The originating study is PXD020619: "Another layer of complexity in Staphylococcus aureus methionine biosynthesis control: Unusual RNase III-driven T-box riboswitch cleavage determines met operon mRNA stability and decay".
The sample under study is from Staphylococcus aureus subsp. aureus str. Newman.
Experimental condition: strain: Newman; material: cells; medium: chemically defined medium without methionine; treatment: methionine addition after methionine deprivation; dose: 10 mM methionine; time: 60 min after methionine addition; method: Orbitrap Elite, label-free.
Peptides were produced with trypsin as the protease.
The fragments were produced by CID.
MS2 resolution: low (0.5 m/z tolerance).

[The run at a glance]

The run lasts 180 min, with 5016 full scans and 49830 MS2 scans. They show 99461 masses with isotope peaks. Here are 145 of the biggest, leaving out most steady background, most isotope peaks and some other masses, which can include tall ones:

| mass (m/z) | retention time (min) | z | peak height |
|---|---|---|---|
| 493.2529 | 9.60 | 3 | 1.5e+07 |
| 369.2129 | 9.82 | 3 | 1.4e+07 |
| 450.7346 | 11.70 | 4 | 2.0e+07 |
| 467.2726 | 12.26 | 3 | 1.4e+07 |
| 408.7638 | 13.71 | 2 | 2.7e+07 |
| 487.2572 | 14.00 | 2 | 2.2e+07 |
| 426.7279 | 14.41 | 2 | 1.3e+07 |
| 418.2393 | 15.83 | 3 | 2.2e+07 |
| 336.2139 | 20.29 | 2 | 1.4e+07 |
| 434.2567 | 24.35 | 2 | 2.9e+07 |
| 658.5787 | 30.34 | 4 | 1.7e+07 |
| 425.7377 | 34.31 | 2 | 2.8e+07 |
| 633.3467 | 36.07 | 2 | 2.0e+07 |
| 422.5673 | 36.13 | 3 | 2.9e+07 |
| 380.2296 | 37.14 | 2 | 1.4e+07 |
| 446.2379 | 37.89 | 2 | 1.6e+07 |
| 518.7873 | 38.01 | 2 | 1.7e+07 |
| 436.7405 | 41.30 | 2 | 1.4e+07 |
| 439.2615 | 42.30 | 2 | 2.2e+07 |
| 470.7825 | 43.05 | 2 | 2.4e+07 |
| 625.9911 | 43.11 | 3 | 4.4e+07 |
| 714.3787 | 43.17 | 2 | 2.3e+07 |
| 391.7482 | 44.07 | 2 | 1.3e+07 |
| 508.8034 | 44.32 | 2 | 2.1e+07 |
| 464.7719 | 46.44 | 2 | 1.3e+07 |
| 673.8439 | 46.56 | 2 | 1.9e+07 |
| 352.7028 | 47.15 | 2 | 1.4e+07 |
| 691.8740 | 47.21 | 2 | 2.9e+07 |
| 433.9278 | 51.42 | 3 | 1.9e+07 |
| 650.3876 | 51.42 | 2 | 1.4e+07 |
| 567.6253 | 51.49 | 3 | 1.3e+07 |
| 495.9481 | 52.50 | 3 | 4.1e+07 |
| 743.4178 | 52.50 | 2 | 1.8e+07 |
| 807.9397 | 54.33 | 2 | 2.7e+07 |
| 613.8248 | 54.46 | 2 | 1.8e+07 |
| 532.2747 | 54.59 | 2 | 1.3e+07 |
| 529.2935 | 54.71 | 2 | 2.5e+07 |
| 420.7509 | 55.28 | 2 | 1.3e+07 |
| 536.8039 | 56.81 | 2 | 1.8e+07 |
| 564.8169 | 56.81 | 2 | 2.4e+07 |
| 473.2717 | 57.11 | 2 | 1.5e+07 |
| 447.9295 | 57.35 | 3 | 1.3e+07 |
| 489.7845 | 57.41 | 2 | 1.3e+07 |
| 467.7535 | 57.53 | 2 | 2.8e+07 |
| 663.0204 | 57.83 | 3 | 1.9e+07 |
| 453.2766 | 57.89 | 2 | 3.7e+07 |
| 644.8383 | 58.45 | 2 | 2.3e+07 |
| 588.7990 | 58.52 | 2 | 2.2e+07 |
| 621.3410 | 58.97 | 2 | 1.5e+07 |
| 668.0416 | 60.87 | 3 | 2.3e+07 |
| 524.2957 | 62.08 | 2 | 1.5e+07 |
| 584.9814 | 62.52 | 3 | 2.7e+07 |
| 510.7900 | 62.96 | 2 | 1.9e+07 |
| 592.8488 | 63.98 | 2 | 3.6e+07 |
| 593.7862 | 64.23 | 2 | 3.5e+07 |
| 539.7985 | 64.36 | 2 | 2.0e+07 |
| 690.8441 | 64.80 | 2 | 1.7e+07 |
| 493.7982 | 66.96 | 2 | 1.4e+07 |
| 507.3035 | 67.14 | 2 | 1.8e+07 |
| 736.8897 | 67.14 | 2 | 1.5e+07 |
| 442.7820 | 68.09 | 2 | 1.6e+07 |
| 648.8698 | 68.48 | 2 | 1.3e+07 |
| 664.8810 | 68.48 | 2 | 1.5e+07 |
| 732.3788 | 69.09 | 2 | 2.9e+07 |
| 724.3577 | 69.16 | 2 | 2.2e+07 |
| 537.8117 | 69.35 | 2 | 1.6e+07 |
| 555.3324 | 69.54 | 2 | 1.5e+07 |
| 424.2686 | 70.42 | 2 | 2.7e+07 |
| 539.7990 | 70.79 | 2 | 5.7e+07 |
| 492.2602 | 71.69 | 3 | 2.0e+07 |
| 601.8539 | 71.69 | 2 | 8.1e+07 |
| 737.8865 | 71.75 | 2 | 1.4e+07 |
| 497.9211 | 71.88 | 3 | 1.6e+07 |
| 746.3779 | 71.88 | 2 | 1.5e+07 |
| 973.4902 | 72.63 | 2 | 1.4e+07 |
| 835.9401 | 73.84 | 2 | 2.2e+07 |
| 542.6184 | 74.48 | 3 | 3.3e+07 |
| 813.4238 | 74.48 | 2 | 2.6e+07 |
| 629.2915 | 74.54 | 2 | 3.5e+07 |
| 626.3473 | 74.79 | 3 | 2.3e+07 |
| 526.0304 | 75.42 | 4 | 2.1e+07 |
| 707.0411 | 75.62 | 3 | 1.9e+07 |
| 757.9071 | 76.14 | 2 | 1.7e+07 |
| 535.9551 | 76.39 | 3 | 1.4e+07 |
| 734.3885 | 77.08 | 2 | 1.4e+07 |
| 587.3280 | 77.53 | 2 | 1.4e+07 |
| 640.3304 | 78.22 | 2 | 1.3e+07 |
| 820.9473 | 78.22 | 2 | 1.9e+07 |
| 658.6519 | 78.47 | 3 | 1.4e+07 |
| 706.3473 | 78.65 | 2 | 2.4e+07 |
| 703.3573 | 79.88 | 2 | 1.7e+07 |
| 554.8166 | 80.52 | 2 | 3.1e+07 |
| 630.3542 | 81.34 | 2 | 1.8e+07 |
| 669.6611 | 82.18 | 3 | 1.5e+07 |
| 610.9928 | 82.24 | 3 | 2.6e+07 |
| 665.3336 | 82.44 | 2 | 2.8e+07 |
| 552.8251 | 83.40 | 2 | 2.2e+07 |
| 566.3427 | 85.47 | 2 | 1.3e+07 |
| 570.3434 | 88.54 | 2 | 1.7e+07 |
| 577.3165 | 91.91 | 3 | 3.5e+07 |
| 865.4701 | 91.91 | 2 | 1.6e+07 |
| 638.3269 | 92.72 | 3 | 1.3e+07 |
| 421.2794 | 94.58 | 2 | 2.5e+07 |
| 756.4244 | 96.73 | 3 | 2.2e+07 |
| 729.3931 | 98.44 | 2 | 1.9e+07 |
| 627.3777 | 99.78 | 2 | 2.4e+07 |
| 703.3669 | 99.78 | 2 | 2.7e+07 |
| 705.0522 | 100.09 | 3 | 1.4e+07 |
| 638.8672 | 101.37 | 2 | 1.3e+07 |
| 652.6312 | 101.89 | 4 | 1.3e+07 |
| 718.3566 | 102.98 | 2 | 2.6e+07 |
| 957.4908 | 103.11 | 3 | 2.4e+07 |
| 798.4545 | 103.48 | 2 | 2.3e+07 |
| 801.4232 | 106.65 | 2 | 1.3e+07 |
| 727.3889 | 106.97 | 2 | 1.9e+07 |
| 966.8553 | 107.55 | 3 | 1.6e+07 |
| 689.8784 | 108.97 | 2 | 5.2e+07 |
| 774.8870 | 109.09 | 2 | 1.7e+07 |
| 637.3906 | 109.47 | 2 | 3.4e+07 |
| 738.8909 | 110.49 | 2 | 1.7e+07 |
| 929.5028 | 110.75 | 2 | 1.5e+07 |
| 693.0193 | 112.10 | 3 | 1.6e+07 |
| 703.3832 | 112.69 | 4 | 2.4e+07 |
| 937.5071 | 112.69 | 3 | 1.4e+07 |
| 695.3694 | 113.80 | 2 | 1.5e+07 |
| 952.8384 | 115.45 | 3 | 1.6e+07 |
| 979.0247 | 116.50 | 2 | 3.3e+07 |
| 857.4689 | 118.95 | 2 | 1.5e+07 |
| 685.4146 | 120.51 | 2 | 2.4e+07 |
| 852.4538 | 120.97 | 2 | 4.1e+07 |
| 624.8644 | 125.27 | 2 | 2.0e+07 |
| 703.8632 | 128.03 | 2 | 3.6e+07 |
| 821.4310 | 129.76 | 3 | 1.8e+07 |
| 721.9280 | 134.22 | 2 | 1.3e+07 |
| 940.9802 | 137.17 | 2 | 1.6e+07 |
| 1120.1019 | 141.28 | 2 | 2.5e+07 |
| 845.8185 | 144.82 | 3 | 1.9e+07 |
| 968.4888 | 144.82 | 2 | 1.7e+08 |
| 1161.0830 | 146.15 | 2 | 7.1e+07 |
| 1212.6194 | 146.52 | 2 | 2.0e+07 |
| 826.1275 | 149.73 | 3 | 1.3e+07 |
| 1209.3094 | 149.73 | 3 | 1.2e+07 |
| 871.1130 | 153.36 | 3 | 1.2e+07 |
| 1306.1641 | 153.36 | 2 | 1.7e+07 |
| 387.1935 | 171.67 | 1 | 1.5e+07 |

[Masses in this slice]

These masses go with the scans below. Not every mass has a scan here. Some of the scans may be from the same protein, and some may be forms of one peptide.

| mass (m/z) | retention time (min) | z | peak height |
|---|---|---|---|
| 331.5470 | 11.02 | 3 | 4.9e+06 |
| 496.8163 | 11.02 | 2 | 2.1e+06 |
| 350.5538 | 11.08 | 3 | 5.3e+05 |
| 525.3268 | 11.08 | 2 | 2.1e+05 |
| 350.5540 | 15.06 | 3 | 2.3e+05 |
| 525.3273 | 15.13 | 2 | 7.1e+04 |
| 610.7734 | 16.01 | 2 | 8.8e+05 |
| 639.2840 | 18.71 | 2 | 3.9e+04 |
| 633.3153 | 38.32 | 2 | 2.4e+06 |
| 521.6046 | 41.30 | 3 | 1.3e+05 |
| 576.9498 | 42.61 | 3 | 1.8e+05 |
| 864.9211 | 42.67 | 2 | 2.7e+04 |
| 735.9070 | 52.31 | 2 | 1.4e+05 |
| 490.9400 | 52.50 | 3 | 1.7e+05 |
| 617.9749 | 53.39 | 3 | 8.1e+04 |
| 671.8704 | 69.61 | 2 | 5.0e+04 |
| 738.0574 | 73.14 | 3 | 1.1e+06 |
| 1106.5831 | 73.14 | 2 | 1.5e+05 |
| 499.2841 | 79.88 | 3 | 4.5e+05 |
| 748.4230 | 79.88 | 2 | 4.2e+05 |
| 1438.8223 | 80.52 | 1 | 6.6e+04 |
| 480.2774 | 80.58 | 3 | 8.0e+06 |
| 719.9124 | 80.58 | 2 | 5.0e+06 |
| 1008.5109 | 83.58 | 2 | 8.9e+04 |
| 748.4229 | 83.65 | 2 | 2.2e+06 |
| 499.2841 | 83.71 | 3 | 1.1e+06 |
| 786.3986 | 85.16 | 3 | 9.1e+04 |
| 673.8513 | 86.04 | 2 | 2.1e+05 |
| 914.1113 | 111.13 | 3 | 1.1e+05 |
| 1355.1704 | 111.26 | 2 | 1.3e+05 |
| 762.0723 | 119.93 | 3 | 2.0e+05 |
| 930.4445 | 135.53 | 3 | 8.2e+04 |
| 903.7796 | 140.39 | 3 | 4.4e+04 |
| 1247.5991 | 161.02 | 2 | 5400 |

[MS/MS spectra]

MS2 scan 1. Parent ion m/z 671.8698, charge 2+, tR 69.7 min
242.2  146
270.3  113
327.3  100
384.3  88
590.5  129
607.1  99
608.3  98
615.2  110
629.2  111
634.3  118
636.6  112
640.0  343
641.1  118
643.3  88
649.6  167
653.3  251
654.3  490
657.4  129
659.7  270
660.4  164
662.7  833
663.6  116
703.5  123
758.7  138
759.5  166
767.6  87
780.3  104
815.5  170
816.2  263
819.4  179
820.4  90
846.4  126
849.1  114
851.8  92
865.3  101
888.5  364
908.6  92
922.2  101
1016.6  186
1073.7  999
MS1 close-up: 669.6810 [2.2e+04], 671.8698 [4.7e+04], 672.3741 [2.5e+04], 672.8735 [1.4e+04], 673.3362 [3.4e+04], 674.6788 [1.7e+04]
Match: [Carbamidomethyl]-LVGGAGEETIIAR
Confidence: very low, 30%
Protein: Flotillin-like protein FloA (floA, A6QHB6), if the peptide is right
Peak identities: y11 (1073.7), precursor-H2O(2+) (662.7), y8 (888.5), y10 (1016.6), a2 (242.2), b2 (270.3), b3 (327.3), b4 (384.3)

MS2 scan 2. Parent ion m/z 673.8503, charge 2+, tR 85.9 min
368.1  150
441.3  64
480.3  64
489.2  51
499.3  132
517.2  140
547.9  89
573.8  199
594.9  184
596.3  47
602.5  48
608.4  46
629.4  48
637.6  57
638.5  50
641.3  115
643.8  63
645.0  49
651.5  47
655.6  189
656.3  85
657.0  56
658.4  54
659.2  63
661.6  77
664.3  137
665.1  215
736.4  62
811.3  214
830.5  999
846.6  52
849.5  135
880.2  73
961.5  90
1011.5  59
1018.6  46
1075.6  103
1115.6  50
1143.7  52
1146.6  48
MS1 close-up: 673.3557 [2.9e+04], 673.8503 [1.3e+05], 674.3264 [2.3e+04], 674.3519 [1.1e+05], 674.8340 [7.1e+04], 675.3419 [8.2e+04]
Match: SLAGGMPMSAIVGR
Confidence: very high, 99%
Protein: (S)-3-amino-2-methylpropionate transaminase (NWMN_2501, A0A0H3KF96)
Peak identities: y8 (830.5), precursor-H2O(2+) (665.1), y12(2+) (573.8), b5-H2O (368.1), b6 (517.2), b6-H2O (499.3), y11 (1075.6), y9 (961.5), a6 (489.2), b12 (1115.6), y6 (602.5), y12 (1146.6), b7-H2O (596.3), y10 (1018.6)

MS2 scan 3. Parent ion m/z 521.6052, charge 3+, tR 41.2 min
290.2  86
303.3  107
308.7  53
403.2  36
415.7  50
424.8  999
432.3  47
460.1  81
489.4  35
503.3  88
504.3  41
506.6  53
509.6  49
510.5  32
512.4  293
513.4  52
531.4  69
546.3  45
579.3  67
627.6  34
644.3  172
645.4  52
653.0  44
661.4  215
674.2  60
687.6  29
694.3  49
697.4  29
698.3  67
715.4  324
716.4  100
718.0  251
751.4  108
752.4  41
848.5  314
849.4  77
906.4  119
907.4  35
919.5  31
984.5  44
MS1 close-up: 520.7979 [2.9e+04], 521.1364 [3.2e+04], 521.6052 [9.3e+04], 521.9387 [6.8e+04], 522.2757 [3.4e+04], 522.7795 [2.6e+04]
Match: KLC[Carbamidomethyl]EIAPGDFEKR
Confidence: low, 50%
Lower-ranked matches: KLC[Carbamidomethyl]ELAPGDFEKR - low, 50%
Mass alone cannot separate the I and L versions.
Protein: (S)-3-amino-2-methylpropionate transaminase (NWMN_2501, A0A0H3KF96)
Peak identities for the leading candidate: y7(2+) (424.8), b6 (715.4), y7 (848.5), y12(2+) (718.0), y11(2+) (661.4), b5 (644.3), y6 (751.4), y2 (303.3), b6 iso1 (716.4), a4 (503.3), y4(2+) (290.2), y8(2+) (460.1), y7 iso1 (849.4), b4 (531.4), y4 (579.3), b6-NH3 (698.3), b5 iso1 (645.4), y7-H2O(2+) (415.7), y5 (694.3), y3 (432.3), b9 (984.5), y6 iso1 (752.4), y8 (919.5), b6-H2O (697.4)

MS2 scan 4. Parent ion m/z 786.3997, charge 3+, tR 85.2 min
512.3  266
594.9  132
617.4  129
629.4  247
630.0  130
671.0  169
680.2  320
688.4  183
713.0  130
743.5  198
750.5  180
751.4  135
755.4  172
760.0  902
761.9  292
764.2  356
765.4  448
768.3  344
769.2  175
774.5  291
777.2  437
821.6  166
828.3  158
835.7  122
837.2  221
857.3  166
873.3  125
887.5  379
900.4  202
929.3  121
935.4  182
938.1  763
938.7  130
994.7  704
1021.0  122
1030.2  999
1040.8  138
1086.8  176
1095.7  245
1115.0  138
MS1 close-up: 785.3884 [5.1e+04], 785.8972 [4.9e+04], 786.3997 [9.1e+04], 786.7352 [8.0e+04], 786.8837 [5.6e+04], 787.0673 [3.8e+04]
Match: [Carbamidomethyl]-AGLALTTNQLESHYLAGGNVDR
Confidence: moderate, 70%
Protein: Flotillin-like protein FloA (floA, A6QHB6), if the peptide is right
Peak identities: y19(2+) (1030.2), y17(2+) (938.1), y18(2+) (994.7), y16(2+) (887.5), y15(2+) (837.2), y7 (688.4), y20(2+) (1086.8), y21(2+) (1115.0), b10 (1040.8), y11(2+) (594.9), y6 (617.4), b15(2+) (835.7)

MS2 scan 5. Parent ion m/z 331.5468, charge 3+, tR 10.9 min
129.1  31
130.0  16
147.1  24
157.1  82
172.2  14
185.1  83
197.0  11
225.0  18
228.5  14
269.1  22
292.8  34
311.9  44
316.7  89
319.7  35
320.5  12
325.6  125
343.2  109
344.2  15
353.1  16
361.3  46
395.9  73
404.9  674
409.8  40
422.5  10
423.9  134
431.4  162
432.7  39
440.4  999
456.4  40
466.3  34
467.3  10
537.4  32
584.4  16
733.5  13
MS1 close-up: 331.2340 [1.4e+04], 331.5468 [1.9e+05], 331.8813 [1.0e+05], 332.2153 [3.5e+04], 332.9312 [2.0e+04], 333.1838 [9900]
Match: LASHKLPVK
Confidence: very high, 99%
Protein: Large ribosomal subunit protein uL16 (rplP, A6QJ85)
Peak identities: y8(2+) (440.4), y7(2+) (404.9), y8-H2O(2+) (431.4), b8(2+) (423.9), y3 (343.2), b6-H2O(2+) (316.7), b2 (185.1), a2 (157.1), y7-H2O(2+) (395.9), y6(2+) (361.3), y4 (456.4), y5(2+) (292.8), b5 (537.4), y1-H2O (129.1), y1 (147.1), b5(2+) (269.1), y5 (584.4)

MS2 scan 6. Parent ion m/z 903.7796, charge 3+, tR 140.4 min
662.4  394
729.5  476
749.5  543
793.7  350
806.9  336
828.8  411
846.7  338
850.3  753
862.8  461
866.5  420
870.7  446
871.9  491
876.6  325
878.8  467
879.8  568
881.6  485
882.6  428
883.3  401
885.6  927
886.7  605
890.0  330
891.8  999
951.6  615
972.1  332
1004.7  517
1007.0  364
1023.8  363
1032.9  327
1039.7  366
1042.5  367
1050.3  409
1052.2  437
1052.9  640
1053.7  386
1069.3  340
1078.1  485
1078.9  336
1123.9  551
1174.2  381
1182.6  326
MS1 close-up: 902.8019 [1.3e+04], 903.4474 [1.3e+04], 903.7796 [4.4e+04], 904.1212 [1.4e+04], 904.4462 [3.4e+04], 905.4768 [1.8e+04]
Match: SKGGNYVTFGEFGLQATTTSWITSR picked at isotope +1
Confidence: low, 60%
Lower-ranked matches: SKGGNYVTFGEFGLQ[Deamidated]ATTTSWITSR - very low, 15%; SKGGN[Deamidated]YVTFGEFGLQATTTSWITSR - very low, 10%
Protein: Large ribosomal subunit protein uL16 (rplP, A6QJ85)
Peak identities for the leading candidate: y8 (951.6), b17(2+) (879.8), y6 (749.5), b14(2+) (729.5), y5 (662.4), b15(2+) (793.7)

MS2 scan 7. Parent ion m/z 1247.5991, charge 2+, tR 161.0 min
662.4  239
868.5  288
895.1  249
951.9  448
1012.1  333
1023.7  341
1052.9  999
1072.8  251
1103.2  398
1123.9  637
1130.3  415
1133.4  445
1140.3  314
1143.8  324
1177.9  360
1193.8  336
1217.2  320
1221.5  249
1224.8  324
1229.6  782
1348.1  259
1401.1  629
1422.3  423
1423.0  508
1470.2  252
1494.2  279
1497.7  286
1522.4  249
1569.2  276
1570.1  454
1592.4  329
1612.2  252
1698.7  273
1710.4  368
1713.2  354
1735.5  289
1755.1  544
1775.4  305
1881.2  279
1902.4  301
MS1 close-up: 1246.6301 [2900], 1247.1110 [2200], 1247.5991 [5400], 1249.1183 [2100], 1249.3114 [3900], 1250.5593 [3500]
Match: GGNYVTFGEFGLQ[Deamidated]ATTTSWITSR
Confidence: moderate, 80%
Protein: Large ribosomal subunit protein uL16 (rplP, A6QJ85), if the peptide is right
Peak identities: y9 (1052.9), y10 (1123.9), y13 (1423.0), y14 (1570.1), y8 (951.9), b12-H2O (1224.8), y12-H2O (1348.1), b10 (1072.8), y5 (662.4)

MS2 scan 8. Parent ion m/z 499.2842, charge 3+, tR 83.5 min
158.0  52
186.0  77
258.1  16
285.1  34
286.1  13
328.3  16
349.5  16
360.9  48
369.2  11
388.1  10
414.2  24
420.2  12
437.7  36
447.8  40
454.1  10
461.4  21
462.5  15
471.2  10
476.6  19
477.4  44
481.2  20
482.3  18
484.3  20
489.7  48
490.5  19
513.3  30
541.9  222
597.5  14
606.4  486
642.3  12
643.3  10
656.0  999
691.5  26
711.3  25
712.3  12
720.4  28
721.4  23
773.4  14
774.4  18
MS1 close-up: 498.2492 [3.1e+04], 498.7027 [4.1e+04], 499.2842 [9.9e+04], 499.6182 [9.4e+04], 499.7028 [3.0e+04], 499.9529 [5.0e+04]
Match: [Carbamidomethyl]-GAVEGWIAVVKPGR
Confidence: moderate, 70%
Protein: Large ribosomal subunit protein uL16 (rplP, A6QJ85), if the peptide is right
Peak identities: y12(2+) (656.0), y11(2+) (606.4), y10(2+) (541.9), b2 (186.0), y12(3+) (437.7), b3 (285.1), y9(2+) (513.3), y13(2+) (691.5), b4 (414.2)

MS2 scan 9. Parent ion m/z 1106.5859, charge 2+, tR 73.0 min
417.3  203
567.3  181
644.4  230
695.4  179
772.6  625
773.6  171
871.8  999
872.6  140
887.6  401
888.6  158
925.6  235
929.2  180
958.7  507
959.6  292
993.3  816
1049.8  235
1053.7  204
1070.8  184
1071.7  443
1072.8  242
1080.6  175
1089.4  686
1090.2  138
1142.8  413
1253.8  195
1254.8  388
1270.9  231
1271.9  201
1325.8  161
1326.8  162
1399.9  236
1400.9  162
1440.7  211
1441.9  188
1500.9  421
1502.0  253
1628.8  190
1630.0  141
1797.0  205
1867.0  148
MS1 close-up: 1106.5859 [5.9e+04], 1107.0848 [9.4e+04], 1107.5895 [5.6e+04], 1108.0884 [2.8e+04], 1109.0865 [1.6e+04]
Match: NIGADLQTEQALADKNIAQAK
Confidence: very high, 99%
Protein: Flotillin-like protein FloA (floA, A6QHB6)
Peak identities: y16(2+) (871.8), y19(2+) (993.3), y7 (772.6), y9 (958.7), y10 (1071.7), y14 (1500.9), y11 (1142.8), y8 (887.6), b12 (1254.8), y9 iso1 (959.6), y14 iso1 (1502.0), y10 iso1 (1072.8), y13 (1399.9), b9-NH3 (925.6), y20(2+) (1049.8), y12 (1270.9), y6 (644.4), b14 (1440.7), y10-H2O (1053.7), y4 (417.3), y12 iso1 (1271.9), y12-NH3 (1253.8), y15 (1628.8), b14 iso1 (1441.9), b6-NH3 (567.3), y17(2+) (929.2), b7-NH3 (695.4), y7 iso1 (773.6), b13 iso1 (1326.8), y13 iso1 (1400.9), b13 (1325.8), y8 iso1 (888.6), b18 (1867.0), y15 iso1 (1630.0)

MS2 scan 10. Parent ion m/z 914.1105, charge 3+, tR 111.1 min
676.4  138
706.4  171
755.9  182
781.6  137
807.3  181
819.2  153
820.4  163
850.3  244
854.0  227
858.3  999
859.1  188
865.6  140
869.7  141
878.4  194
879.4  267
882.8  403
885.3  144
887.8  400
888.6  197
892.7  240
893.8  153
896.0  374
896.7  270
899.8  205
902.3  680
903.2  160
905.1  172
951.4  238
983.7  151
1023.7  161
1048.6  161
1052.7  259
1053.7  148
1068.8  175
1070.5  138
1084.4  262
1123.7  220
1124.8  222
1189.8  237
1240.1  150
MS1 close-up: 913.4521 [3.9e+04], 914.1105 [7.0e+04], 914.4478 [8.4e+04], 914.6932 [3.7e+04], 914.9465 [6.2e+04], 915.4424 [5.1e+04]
Match: SKGGNYVTFGEFGLQATTTSW[Dioxidation]ITSR
Confidence: very low, 35%
Protein: Large ribosomal subunit protein uL16 (rplP, A6QJ85), if the peptide is right
Peak identities: y7 (882.8), y9 (1084.4), b22(2+) (1189.8), b8 (807.3), b7 (706.4), b23(2+) (1240.1), y15(2+) (865.6), y6 (781.6)

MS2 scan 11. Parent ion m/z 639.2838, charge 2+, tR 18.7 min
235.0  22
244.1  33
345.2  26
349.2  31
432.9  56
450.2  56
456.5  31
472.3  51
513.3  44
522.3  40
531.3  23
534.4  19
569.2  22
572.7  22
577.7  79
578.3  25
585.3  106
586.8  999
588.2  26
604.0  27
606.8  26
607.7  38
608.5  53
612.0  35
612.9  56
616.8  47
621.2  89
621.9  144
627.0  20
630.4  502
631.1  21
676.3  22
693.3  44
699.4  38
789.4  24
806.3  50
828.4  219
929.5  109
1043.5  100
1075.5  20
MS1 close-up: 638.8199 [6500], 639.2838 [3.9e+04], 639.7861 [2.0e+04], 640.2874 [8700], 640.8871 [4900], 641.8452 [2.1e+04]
Match: [Carbamidomethyl]-REELGGETNES
Confidence: moderate, 65%
Lower-ranked matches: REE[Carbamidomethyl]LGGETNES - very low, 5%
These differ only in where the modification sits.
Protein: Large ribosomal subunit protein uL16 (rplP, A6QJ85), if the peptide is right
Peak identities for the leading candidate: b10(2+) (586.8), precursor-H2O(2+) (630.4), b7 (828.4), b8 (929.5), b4 (585.3), b9 (1043.5), y4 (450.2), b3 (472.3), y7 (693.3), b6 (699.4), y3 (349.2), y8-NH3 (789.4), y7-NH3 (676.3), y2 (235.0)

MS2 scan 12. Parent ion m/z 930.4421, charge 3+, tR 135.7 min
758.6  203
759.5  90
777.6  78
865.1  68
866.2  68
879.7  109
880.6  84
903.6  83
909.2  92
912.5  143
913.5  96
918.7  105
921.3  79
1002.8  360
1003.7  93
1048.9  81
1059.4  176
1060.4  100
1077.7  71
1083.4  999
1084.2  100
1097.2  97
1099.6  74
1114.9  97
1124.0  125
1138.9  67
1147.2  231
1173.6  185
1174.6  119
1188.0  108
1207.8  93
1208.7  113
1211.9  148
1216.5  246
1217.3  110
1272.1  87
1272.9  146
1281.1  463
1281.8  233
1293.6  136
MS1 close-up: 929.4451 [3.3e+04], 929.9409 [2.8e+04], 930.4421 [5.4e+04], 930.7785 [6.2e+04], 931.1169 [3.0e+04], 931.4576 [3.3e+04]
Match: VEEGQEIFVEKLDVNEGDTFTFDK picked at isotope +1
Confidence: moderate, 80%
Protein: Large ribosomal subunit protein bL21 (rplU, A6QHI9), if the peptide is right
Peak identities: y22(2+) (1281.1), y17(2+) (1002.8), y21(2+) (1216.5), y6 (758.6), y10 (1173.6), y18(2+) or y9 (1059.4), y11 (1272.9), y8-H2O (912.5), y19(2+) (1124.0), y10 iso1 (1174.6), y15(2+) (879.7), y20(2+) (1188.0), y8-H2O iso1 (913.5), y6 iso1 (759.5)

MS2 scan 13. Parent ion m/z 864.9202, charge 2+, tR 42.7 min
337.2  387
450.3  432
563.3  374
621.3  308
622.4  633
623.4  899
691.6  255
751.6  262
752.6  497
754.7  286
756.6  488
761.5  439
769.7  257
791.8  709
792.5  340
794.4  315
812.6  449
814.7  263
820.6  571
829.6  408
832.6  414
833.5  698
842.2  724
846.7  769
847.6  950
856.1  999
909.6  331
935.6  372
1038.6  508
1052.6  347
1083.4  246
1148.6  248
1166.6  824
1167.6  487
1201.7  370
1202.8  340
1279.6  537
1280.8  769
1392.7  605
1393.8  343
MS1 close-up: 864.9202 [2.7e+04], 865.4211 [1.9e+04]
Match: AHQLIQEDEHYFAK
Confidence: very high, 99%
Protein: (S)-3-amino-2-methylpropionate transaminase (NWMN_2501, A0A0H3KF96)
Peak identities: precursor-H2O(2+) (856.1), y9 (1166.6), y11 (1392.7), b7 (820.6), y10 (1279.6), y8 (1038.6), b12(2+) (756.6), y9 iso1 (1167.6), b4 (450.3), y13(2+) (829.6), b3 (337.2), b5 (563.3), b8 (935.6), b10 (1201.7), y11 iso1 (1393.8), b10 iso1 (1202.8), y7 (909.6), y6 (794.4), b6 (691.6), y9-H2O (1148.6)

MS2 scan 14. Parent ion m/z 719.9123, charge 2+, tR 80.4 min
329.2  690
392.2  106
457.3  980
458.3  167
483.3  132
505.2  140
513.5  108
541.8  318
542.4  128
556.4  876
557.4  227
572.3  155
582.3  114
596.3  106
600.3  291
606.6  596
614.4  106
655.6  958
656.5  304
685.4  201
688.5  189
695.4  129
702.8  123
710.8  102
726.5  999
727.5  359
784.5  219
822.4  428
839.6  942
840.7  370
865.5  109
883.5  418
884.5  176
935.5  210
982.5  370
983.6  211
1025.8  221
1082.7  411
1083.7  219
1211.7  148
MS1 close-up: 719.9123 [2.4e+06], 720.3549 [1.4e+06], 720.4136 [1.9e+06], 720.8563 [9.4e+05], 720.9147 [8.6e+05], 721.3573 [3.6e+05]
Match: GAVEGWIAVVKPGR
Confidence: very high, 99%
Protein: Large ribosomal subunit protein uL16 (rplP, A6QJ85)
Peak identities: y7 (726.5), y4 (457.3), y6 (655.6), y8 (839.6), y5 (556.4), y3 (329.2), y11(2+) (606.6), b9 (883.5), y10 (1082.7), y8 iso1 (840.7), b10 (982.5), y7 iso1 (727.5), y10(2+) (541.8), y6 iso1 (656.5), b6 (600.3), y5 iso1 (557.4), y9 (1025.8), b8 (784.5), y10 iso1 (1083.7), b10 iso1 (983.6), a7 (685.4), b9 iso1 (884.5), y4 iso1 (458.3), a6 (572.3), y11 (1211.7), b7-H2O (695.4), b6-H2O (582.3), b9-H2O (865.5), y9(2+) (513.5), precursor-H2O(2+) (710.8)

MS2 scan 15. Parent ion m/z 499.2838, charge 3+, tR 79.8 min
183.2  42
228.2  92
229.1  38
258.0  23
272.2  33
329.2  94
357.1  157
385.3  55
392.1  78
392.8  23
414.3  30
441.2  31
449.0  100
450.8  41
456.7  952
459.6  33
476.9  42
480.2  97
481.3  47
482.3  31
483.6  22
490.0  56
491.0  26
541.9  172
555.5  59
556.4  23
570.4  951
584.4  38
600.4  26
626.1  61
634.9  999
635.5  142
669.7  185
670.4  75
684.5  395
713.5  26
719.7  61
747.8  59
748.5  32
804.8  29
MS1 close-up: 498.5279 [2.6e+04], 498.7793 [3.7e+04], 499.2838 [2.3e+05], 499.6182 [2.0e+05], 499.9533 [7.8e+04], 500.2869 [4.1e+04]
Match: GAVEGWIAVVK[Carbamidomethyl]PGR
Confidence: low, 50%
Protein: Large ribosomal subunit protein uL16 (rplP, A6QJ85), if the peptide is right
Peak identities: y11(2+) (634.9), y12(3+) (456.7), y10(2+) (570.4), y12(2+) (684.5), y9(2+) (541.9), b4 or b7(2+) (357.1), y8(2+) (449.0), y3 (329.2), b3 (228.2), b11(2+) (584.4), b5 (414.3), b6 (600.4), b7 (713.5)

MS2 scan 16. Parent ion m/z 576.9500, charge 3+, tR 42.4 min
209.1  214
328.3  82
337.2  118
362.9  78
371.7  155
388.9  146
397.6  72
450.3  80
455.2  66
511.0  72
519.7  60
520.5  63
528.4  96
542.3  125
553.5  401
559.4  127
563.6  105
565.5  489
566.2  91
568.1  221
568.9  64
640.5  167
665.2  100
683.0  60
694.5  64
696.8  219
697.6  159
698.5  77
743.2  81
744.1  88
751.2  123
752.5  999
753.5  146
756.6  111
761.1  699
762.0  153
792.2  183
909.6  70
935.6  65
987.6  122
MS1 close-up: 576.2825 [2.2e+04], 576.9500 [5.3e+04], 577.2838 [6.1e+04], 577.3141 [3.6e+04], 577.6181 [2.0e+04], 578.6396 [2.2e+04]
Same neutral mass as scan 13, in a different charge state and at about the same time. The peaks in common include scan 13's b3, b4, b5, b8, b12(2+) and y7.
Match: AHQLIQEDEHYFAK
Confidence: very high, 99%
Protein: (S)-3-amino-2-methylpropionate transaminase (NWMN_2501, A0A0H3KF96)
Peak identities: y12(2+) (761.1), y13(3+) (553.5), y11(2+) (696.8), b2 (209.1), b13(2+) (792.2), y10(2+) (640.5), b3 (337.2), b12(2+) (756.6), b5 (563.6), y5 (665.2), y4 (528.4), b4 (450.3), y6(2+) (397.6), y7 (909.6), y7(2+) (455.2), b8 (935.6), b11(2+) (683.0), y8(2+) (519.7)

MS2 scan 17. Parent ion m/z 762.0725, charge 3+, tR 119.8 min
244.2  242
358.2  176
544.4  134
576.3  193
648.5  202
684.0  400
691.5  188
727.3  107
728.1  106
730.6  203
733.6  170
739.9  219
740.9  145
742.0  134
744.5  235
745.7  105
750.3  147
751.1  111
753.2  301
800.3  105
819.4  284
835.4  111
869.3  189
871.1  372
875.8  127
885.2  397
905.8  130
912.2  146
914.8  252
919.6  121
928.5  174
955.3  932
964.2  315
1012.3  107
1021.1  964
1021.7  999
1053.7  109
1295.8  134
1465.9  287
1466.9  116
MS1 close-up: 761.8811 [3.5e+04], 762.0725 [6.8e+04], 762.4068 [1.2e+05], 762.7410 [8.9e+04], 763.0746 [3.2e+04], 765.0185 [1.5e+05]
Match: AAAIDLAGRDVLEAVQM[Oxidation]SVNPK
Confidence: high, 90%
Protein: Flotillin-like protein FloA (floA, A6QHB6)
Peak identities: b20(2+) (1021.1), b19-H2O(2+) (955.3), b14(2+) (684.0), b17(2+) (871.1), b19(2+) (964.2), b15 (1465.9), y7 (819.4), b18(2+) (914.8), y2 (244.2), b13(2+) (648.5), y6 or y19(3+) (691.5), y3 (358.2), b15(2+) (733.6), b13 (1295.8), y5 (544.4), b15 iso1 (1466.9), b11 (1053.7), b20-H2O(2+) (1012.3)

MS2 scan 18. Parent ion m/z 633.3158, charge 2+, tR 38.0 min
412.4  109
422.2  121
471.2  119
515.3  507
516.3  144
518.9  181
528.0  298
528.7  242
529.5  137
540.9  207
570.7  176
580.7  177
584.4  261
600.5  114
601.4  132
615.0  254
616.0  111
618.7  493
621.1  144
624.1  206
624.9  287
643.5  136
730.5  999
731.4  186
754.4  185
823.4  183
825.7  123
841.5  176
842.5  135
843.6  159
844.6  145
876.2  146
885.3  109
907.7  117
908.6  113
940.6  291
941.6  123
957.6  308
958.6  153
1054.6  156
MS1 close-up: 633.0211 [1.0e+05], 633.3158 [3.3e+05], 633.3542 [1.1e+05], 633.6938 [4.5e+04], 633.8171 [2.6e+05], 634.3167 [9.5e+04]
Match: unidentified

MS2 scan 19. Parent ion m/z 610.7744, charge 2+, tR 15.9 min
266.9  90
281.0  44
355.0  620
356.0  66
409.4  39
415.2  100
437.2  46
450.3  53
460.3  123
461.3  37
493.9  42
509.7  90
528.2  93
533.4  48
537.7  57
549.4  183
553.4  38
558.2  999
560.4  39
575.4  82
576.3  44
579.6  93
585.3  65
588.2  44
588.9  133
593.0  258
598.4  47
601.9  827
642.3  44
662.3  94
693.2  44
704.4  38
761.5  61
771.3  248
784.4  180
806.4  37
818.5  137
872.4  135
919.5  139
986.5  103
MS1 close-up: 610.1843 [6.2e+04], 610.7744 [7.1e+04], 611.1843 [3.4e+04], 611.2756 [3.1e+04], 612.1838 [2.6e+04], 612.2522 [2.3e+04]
Match: REELGGETNES
Confidence: very high, 99%
Protein: Large ribosomal subunit protein uL16 (rplP, A6QJ85)
Peak identities: b10(2+) (558.2), precursor-H2O(2+) (601.9), b7 (771.3), b8 (872.4), b9 (986.5), b3 (415.2), b4 (528.2), b5 (585.3), y4 (450.3), b6 (642.3), y7 (693.2), y8 (806.4)

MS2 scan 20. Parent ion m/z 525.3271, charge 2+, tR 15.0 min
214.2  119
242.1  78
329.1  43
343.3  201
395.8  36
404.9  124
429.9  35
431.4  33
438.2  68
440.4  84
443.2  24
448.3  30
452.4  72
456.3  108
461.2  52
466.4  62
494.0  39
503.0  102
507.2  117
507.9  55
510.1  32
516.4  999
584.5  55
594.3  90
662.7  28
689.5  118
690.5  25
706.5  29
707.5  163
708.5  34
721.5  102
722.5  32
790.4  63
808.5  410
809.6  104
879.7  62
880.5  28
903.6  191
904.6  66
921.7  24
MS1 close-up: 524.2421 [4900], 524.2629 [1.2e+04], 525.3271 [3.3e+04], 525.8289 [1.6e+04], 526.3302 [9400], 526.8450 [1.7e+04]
Against scan 5, this peptide measures about 57.02 Da heavier. Recurring here: scan 5's y3, y4, y5, y7(2+) and y8(2+). Moved by the same mass: that scan's b2 to 242.1, b5 to 594.3.
Match: [Carbamidomethyl]-LASHKLPVK
Confidence: high, 85%
Protein: Large ribosomal subunit protein uL16 (rplP, A6QJ85)
Peak identities: precursor-H2O(2+) (516.4), y7 (808.5), y3 (343.3), b8 (903.6), b6 (707.5), y7(2+) (404.9), a2 (214.2), b6-H2O (689.5), y4 (456.3), y7 iso1 (809.6), y6 (721.5), b5 (594.3), y8(2+) (440.4), b2 (242.1), b8 iso1 (904.6), y7-H2O (790.4), b4 (466.4), y8 (879.7), y5 (584.5), b3 (329.1), b6 iso1 (708.5), y6 iso1 (722.5), b4-H2O (448.3), y8 iso1 (880.5)

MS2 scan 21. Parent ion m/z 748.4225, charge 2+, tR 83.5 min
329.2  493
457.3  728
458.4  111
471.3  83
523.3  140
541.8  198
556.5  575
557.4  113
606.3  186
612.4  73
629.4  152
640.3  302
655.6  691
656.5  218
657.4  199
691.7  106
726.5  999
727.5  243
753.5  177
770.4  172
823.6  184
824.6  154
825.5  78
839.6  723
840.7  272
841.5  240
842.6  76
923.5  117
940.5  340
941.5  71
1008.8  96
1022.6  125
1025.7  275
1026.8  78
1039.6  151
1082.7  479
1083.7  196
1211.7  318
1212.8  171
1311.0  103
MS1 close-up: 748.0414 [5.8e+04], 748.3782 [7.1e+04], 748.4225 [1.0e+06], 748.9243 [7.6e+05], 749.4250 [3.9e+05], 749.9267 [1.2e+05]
Against scan 14, this peptide measures about 57.02 Da heavier. The peaks in common include scan 14's y5, y6, y7, y8, y9, y10, y11 and y11(2+). Moved by the same mass: scan 14's b8 to 841.5, b9 to 940.5, b10 to 1039.6.
Match: [Carbamidomethyl]-GAVEGWIAVVKPGR
Confidence: moderate, 75%
Protein: Large ribosomal subunit protein uL16 (rplP, A6QJ85), if the peptide is right
Peak identities: y7 (726.5), y4 (457.3), y8 (839.6), y6 (655.6), y5 (556.5), y3 (329.2), y10 (1082.7), b9 (940.5), y11 (1211.7), y9 (1025.7), y8 iso1 (840.7), y7 iso1 (727.5), b8 (841.5), y6 iso1 (656.5), y10 iso1 (1083.7), y11(2+) (606.3), b7 (770.4), y11 iso1 (1212.8), a6 (629.4), b10 (1039.6), y5 iso1 (557.4), y4 iso1 (458.4), y13(2+) (691.7), y12 (1311.0), b5 (471.3), y9 iso1 (1026.8), b8 iso1 (842.6), b9 iso1 (941.5)

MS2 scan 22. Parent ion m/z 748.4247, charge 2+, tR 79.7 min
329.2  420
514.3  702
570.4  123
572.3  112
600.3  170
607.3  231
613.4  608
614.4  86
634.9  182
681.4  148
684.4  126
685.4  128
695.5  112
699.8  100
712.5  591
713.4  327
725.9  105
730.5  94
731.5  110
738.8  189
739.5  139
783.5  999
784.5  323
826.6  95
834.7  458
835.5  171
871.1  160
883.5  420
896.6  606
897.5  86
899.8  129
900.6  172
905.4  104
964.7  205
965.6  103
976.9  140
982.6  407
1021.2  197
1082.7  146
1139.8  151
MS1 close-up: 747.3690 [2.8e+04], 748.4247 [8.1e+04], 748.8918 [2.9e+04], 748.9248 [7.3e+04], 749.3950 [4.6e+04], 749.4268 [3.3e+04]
Compared with scan 14, the neutral mass is about 57.02 Da heavier. Shared peaks include scan 14's b6, b9, b10 and y3. Moved by the same mass: scan 14's y4 to 514.3, y5 to 613.4, y6 to 712.5, y7 to 783.5, y8 to 896.6.
Match: GAVEGWIAVVK[Carbamidomethyl]PGR
Confidence: high, 90%
Protein: Large ribosomal subunit protein uL16 (rplP, A6QJ85)
Peak identities: y7 (783.5), y4 (514.3), y5 (613.4), y8 (896.6), y6 (712.5), y3 (329.2), b9 (883.5), b10 (982.6), y11(2+) (634.9), b6 (600.3), y10 (1139.8), y9 (1082.7), precursor-H2O(2+) (739.5), a7 (685.4), y12(2+) (684.4), y10(2+) (570.4), a6 (572.3), y6-NH3 or b7-H2O (695.5), y8 iso1 (897.5), y5 iso1 (614.4)

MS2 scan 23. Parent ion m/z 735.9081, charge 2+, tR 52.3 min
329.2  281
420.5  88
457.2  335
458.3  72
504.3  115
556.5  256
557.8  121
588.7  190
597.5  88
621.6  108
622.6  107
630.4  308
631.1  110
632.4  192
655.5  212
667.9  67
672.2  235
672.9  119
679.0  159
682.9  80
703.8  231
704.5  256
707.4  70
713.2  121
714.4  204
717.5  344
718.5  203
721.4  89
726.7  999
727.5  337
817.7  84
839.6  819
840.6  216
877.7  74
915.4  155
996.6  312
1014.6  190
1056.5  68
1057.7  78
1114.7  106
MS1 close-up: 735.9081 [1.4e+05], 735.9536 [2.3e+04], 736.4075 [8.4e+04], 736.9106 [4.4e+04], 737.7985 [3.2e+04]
Compared with scan 22, this peptide measures about 25.03 Da lighter. Recurring here: scan 22's y3. Moved by the same mass, divided by the ion's charge: that scan's y9 to 1057.7, y10 to 1114.7, y10(2+) to 557.8, y12(2+) to 672.2.
Match: GAVEGW[Dioxidation]IAVVKPGR
Confidence: high, 90%
Protein: Large ribosomal subunit protein uL16 (rplP, A6QJ85)
Peak identities: y8 (839.6), y4 (457.2), b10-H2O (996.6), y3 (329.2), y5 (556.5), y12(2+) (672.2), y8 iso1 (840.6), y6 (655.5), b6 (632.4), b10 (1014.6), b9 (915.4), y10(2+) (557.8), y10 (1114.7), y8(2+) (420.5), y9 (1057.7), y4 iso1 (458.3), y13(2+) (707.4)

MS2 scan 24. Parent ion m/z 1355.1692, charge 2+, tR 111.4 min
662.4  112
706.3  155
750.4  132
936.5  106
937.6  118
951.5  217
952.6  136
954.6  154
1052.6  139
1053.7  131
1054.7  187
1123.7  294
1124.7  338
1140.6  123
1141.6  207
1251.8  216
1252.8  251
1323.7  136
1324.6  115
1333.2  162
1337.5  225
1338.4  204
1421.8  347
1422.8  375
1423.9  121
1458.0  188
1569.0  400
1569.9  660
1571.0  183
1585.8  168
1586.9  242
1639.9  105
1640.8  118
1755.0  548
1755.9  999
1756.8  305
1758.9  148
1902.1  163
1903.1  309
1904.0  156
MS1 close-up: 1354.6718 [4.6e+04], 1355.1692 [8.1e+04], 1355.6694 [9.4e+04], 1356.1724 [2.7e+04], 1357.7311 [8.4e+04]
Match: SKGGNYVTFGEFGLQATTTSWITSR picked at isotope +1
Confidence: moderate, 70%
Lower-ranked matches: SKGGNYVTFGEFGLQ[Deamidated]ATTTSWITSR - very low, 15%
The 1 Da shift has two readings: isotope or deamidation.
Protein: Large ribosomal subunit protein uL16 (rplP, A6QJ85)
Peak identities for the leading candidate: y16 (1755.0), y14 (1569.0), y13 iso1 (1422.8), y13 (1421.8), y10 or b11-NH3 (1123.7), y8 (951.5), y11 (1251.8), b14 (1458.0), b15 (1585.8), y17 (1902.1), b7 (706.3), b9 (954.6), y9 (1052.6), y8 iso1 (952.6), b11 (1140.6), b9-NH3 (937.6), b16-NH3 iso1 (1640.8), y5 (662.4), b9-H2O (936.5), b16-NH3 (1639.9)

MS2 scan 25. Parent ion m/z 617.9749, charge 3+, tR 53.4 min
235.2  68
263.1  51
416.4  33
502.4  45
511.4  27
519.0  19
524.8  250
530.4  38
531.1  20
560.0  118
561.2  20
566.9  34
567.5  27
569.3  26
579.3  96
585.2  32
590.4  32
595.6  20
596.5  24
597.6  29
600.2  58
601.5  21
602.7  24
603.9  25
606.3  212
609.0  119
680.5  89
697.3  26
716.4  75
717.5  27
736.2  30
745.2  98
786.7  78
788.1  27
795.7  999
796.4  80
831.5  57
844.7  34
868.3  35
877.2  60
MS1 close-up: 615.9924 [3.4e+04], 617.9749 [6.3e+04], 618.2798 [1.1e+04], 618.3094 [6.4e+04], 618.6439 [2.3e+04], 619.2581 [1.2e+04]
Match: no peptide assigned

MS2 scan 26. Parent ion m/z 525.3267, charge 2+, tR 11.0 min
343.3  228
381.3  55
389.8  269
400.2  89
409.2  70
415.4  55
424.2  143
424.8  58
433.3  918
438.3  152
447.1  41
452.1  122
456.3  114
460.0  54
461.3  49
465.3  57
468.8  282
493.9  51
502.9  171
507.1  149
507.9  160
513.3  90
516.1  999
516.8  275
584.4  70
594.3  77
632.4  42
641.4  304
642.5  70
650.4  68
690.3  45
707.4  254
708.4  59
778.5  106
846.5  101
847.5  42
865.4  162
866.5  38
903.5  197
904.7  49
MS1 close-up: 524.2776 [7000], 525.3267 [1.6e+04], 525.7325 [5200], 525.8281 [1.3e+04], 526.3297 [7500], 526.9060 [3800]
Same precursor as scan 20, but 4 min earlier. A modification may sit on another residue here, which would move the fragments between the two sites. The peaks in common include scan 20's b5, b6, b8, y3 and y4.
Match: LASHK[Carbamidomethyl]LPVK
Confidence: low, 60%
Lower-ranked matches: LASH[Carbamidomethyl]KLPVK - very low, 10%
These differ only in where the modification sits.
Protein: Large ribosomal subunit protein uL16 (rplP, A6QJ85), if the peptide is right
Peak identities for the leading candidate: precursor-H2O(2+) (516.1), y7(2+) (433.3), y5 (641.4), y8(2+) (468.8), y6(2+) (389.8), b6 (707.4), y3 (343.3), b8 (903.5), y7 (865.4), y4-H2O (438.3), y4 (456.3), y6 (778.5), b5 (594.3), b4 (409.2), y5 iso1 (642.5), b6 iso1 (708.4), b8 iso1 (904.7), b6-NH3 (690.3), y7 iso1 (866.5)

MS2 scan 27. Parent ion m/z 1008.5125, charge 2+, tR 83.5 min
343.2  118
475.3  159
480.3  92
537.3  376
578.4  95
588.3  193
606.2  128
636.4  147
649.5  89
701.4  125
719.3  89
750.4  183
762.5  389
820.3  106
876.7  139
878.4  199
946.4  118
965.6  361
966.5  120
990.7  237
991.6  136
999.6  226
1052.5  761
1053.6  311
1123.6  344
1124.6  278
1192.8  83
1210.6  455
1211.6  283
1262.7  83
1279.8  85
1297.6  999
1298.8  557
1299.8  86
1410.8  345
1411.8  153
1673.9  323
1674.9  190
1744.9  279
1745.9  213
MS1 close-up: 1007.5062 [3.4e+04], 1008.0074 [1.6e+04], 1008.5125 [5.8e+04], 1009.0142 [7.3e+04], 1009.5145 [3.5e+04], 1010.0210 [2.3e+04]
Match: TYIDLLSSASSQNVGHAPR
Confidence: very high, 99%
Protein: (S)-3-amino-2-methylpropionate transaminase (NWMN_2501, A0A0H3KF96)
Peak identities: y13 (1297.6), y10 (1052.5), y13 iso1 (1298.8), y12 (1210.6), y15(2+) (762.5), y5 (537.3), y9 (965.6), y14 (1410.8), y11 (1123.6), b16 (1673.9), y10 iso1 (1053.6), y12 iso1 (1211.6), b17 (1744.9), y11 iso1 (1124.6), precursor-H2O(2+) (999.6), b17 iso1 (1745.9), y8 (878.4), b5-H2O (588.3), b16 iso1 (1674.9), y7 (750.4), b4-H2O (475.3), y14 iso1 (1411.8), y6 (636.4), y17(2+) (876.7), y12(2+) or b5 (606.2), b6-H2O (701.4), y9 iso1 (966.5), y3 (343.2), b9-H2O (946.4), y16(2+) (820.3), a5 (578.4), y4 (480.3), y13(2+) (649.5), b6 (719.3)

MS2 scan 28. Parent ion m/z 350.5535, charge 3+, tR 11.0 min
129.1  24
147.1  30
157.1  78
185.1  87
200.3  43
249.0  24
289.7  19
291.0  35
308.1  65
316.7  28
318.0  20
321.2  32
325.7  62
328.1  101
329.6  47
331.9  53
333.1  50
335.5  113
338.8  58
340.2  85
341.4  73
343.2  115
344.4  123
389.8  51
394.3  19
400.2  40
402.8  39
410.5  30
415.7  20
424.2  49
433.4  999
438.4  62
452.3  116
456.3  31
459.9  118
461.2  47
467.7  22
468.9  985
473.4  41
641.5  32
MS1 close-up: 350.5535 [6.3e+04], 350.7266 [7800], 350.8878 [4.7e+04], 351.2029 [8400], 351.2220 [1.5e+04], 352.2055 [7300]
Relative to scan 5, this peptide measures about 57.02 Da heavier. Recurring here: that scan's b2, y1, y3 and y4. Shifted by that mass, divided by the ion's charge: scan 5's b8(2+) to 452.3, y5 to 641.5, y5(2+) to 321.2, y6(2+) to 389.8, y7(2+) to 433.4.
Match: LASHK[Carbamidomethyl]LPVK
Confidence: moderate, 70%
Protein: Large ribosomal subunit protein uL16 (rplP, A6QJ85), if the peptide is right
Peak identities: y7(2+) (433.4), y8(2+) (468.9), y8-H2O(2+) (459.9), b8(2+) (452.3), y3 (343.2), b2 (185.1), a2 (157.1), y6(2+) (389.8), b7(2+) (402.8), y5(2+) (321.2), y5 (641.5), y4 (456.3), y1 (147.1), y1-H2O (129.1)

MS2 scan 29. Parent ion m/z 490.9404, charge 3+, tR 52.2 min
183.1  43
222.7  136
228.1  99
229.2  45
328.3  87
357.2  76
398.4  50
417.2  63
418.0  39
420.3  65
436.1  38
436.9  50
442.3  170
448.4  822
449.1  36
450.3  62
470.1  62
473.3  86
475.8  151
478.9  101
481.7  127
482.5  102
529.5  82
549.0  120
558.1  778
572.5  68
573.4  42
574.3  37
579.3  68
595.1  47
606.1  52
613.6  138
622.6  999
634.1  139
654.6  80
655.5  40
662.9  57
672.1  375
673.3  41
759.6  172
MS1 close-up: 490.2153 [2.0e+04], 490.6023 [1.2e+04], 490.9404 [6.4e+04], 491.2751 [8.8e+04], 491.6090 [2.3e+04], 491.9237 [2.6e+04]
The same neutral mass as scan 23, in a different charge state and at about the same time. The peaks in common include that scan's y8(2+), y10(2+) and y12(2+).
Match: GAVEGW[Dioxidation]IAVVKPGR
Confidence: high, 90%
Protein: Large ribosomal subunit protein uL16 (rplP, A6QJ85)
Peak identities: y11(2+) (622.6), y12(3+) (448.4), y10(2+) (558.1), y12(2+) (672.1), b3 (228.1), y6(2+) (328.3), y9(2+) (529.5), b4 (357.2), y8(2+) (420.3)

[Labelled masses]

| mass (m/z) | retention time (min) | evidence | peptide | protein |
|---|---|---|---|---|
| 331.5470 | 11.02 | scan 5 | LASHKLPVK | rplP |
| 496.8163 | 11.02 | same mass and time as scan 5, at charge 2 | LASHKLPVK | rplP |
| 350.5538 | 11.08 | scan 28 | LASHK[Carbamidomethyl]LPVK (uncertain) | rplP, if the peptide is right |
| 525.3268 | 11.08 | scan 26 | LASHK[Carbamidomethyl]LPVK (uncertain) | rplP, if the peptide is right |
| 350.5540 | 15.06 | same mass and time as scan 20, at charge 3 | [Carbamidomethyl]-LASHKLPVK | rplP |
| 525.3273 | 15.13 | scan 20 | [Carbamidomethyl]-LASHKLPVK | rplP |
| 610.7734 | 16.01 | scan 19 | REELGGETNES | rplP |
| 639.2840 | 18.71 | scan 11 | [Carbamidomethyl]-REELGGETNES (uncertain) | rplP, if the peptide is right |
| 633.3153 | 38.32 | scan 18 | unlabelled | - |
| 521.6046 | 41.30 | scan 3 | KLC[Carbamidomethyl]EIAPGDFEKR (I or L uncertain) | (S)-3-amino-2-methylpropionate transaminase (A0A0H3KF96) |
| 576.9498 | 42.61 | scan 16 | AHQLIQEDEHYFAK | (S)-3-amino-2-methylpropionate transaminase (A0A0H3KF96) |
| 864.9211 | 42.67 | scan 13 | AHQLIQEDEHYFAK | (S)-3-amino-2-methylpropionate transaminase (A0A0H3KF96) |
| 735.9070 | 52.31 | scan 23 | GAVEGW[Dioxidation]IAVVKPGR | rplP |
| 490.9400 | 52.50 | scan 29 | GAVEGW[Dioxidation]IAVVKPGR | rplP |
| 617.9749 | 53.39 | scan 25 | unlabelled | - |
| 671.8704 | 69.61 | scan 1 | [Carbamidomethyl]-LVGGAGEETIIAR (only a guess) | floA, if the peptide is right |
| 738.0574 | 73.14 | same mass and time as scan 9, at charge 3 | NIGADLQTEQALADKNIAQAK | floA |
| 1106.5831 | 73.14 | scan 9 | NIGADLQTEQALADKNIAQAK | floA |
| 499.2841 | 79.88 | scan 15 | GAVEGWIAVVK[Carbamidomethyl]PGR (only a guess) | rplP, if the peptide is right |
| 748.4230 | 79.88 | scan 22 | GAVEGWIAVVK[Carbamidomethyl]PGR | rplP |
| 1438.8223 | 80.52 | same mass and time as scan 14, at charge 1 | GAVEGWIAVVKPGR | rplP |
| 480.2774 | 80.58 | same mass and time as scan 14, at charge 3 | GAVEGWIAVVKPGR | rplP |
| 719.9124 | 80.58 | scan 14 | GAVEGWIAVVKPGR | rplP |
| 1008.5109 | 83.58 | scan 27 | TYIDLLSSASSQNVGHAPR | (S)-3-amino-2-methylpropionate transaminase (A0A0H3KF96) |
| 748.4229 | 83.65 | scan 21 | [Carbamidomethyl]-GAVEGWIAVVKPGR (uncertain) | rplP, if the peptide is right |
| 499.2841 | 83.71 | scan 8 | [Carbamidomethyl]-GAVEGWIAVVKPGR (uncertain) | rplP, if the peptide is right |
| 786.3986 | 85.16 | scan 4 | [Carbamidomethyl]-AGLALTTNQLESHYLAGGNVDR (uncertain) | floA, if the peptide is right |
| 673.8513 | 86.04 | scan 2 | SLAGGMPMSAIVGR | (S)-3-amino-2-methylpropionate transaminase (A0A0H3KF96) |
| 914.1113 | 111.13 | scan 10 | SKGGNYVTFGEFGLQATTTSW[Dioxidation]ITSR (only a guess) | rplP, if the peptide is right |
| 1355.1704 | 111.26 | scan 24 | SKGGNYVTFGEFGLQATTTSWITSR picked at isotope +1 (uncertain) | rplP |
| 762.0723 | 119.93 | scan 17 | AAAIDLAGRDVLEAVQM[Oxidation]SVNPK | floA |
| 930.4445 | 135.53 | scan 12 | VEEGQEIFVEKLDVNEGDTFTFDK picked at isotope +1 (uncertain) | rplU, if the peptide is right |
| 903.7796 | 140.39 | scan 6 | SKGGNYVTFGEFGLQATTTSWITSR picked at isotope +1 (modification uncertain) | rplP |
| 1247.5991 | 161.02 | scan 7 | GGNYVTFGEFGLQ[Deamidated]ATTTSWITSR (uncertain) | rplP, if the peptide is right |

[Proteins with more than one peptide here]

- Scans 2, 3, 13, 16 and 27: 4 peptides of (S)-3-amino-2-methylpropionate transaminase (NWMN_2501, A0A0H3KF96). These scans cover residues 16-29, 55-73, 105-117 and 289-302 of its 457 residues.
- Scans 5, 6, 14, 19, 20, 22, 23, 24 and 29: 4 peptides of Large ribosomal subunit protein uL16 (rplP, A6QJ85). These scans cover residues 21-45, 88-101, 120-128 and 134-144 of its 144 residues. Scans 7, 8, 10, 11, 15, 21, 26 and 28 may belong here too.
- Scans 9 and 17: 2 peptides of Flotillin-like protein FloA (floA, A6QHB6). These scans cover residues 108-129 and 228-248 of its 329 residues. Scans 1 and 4 may belong here too.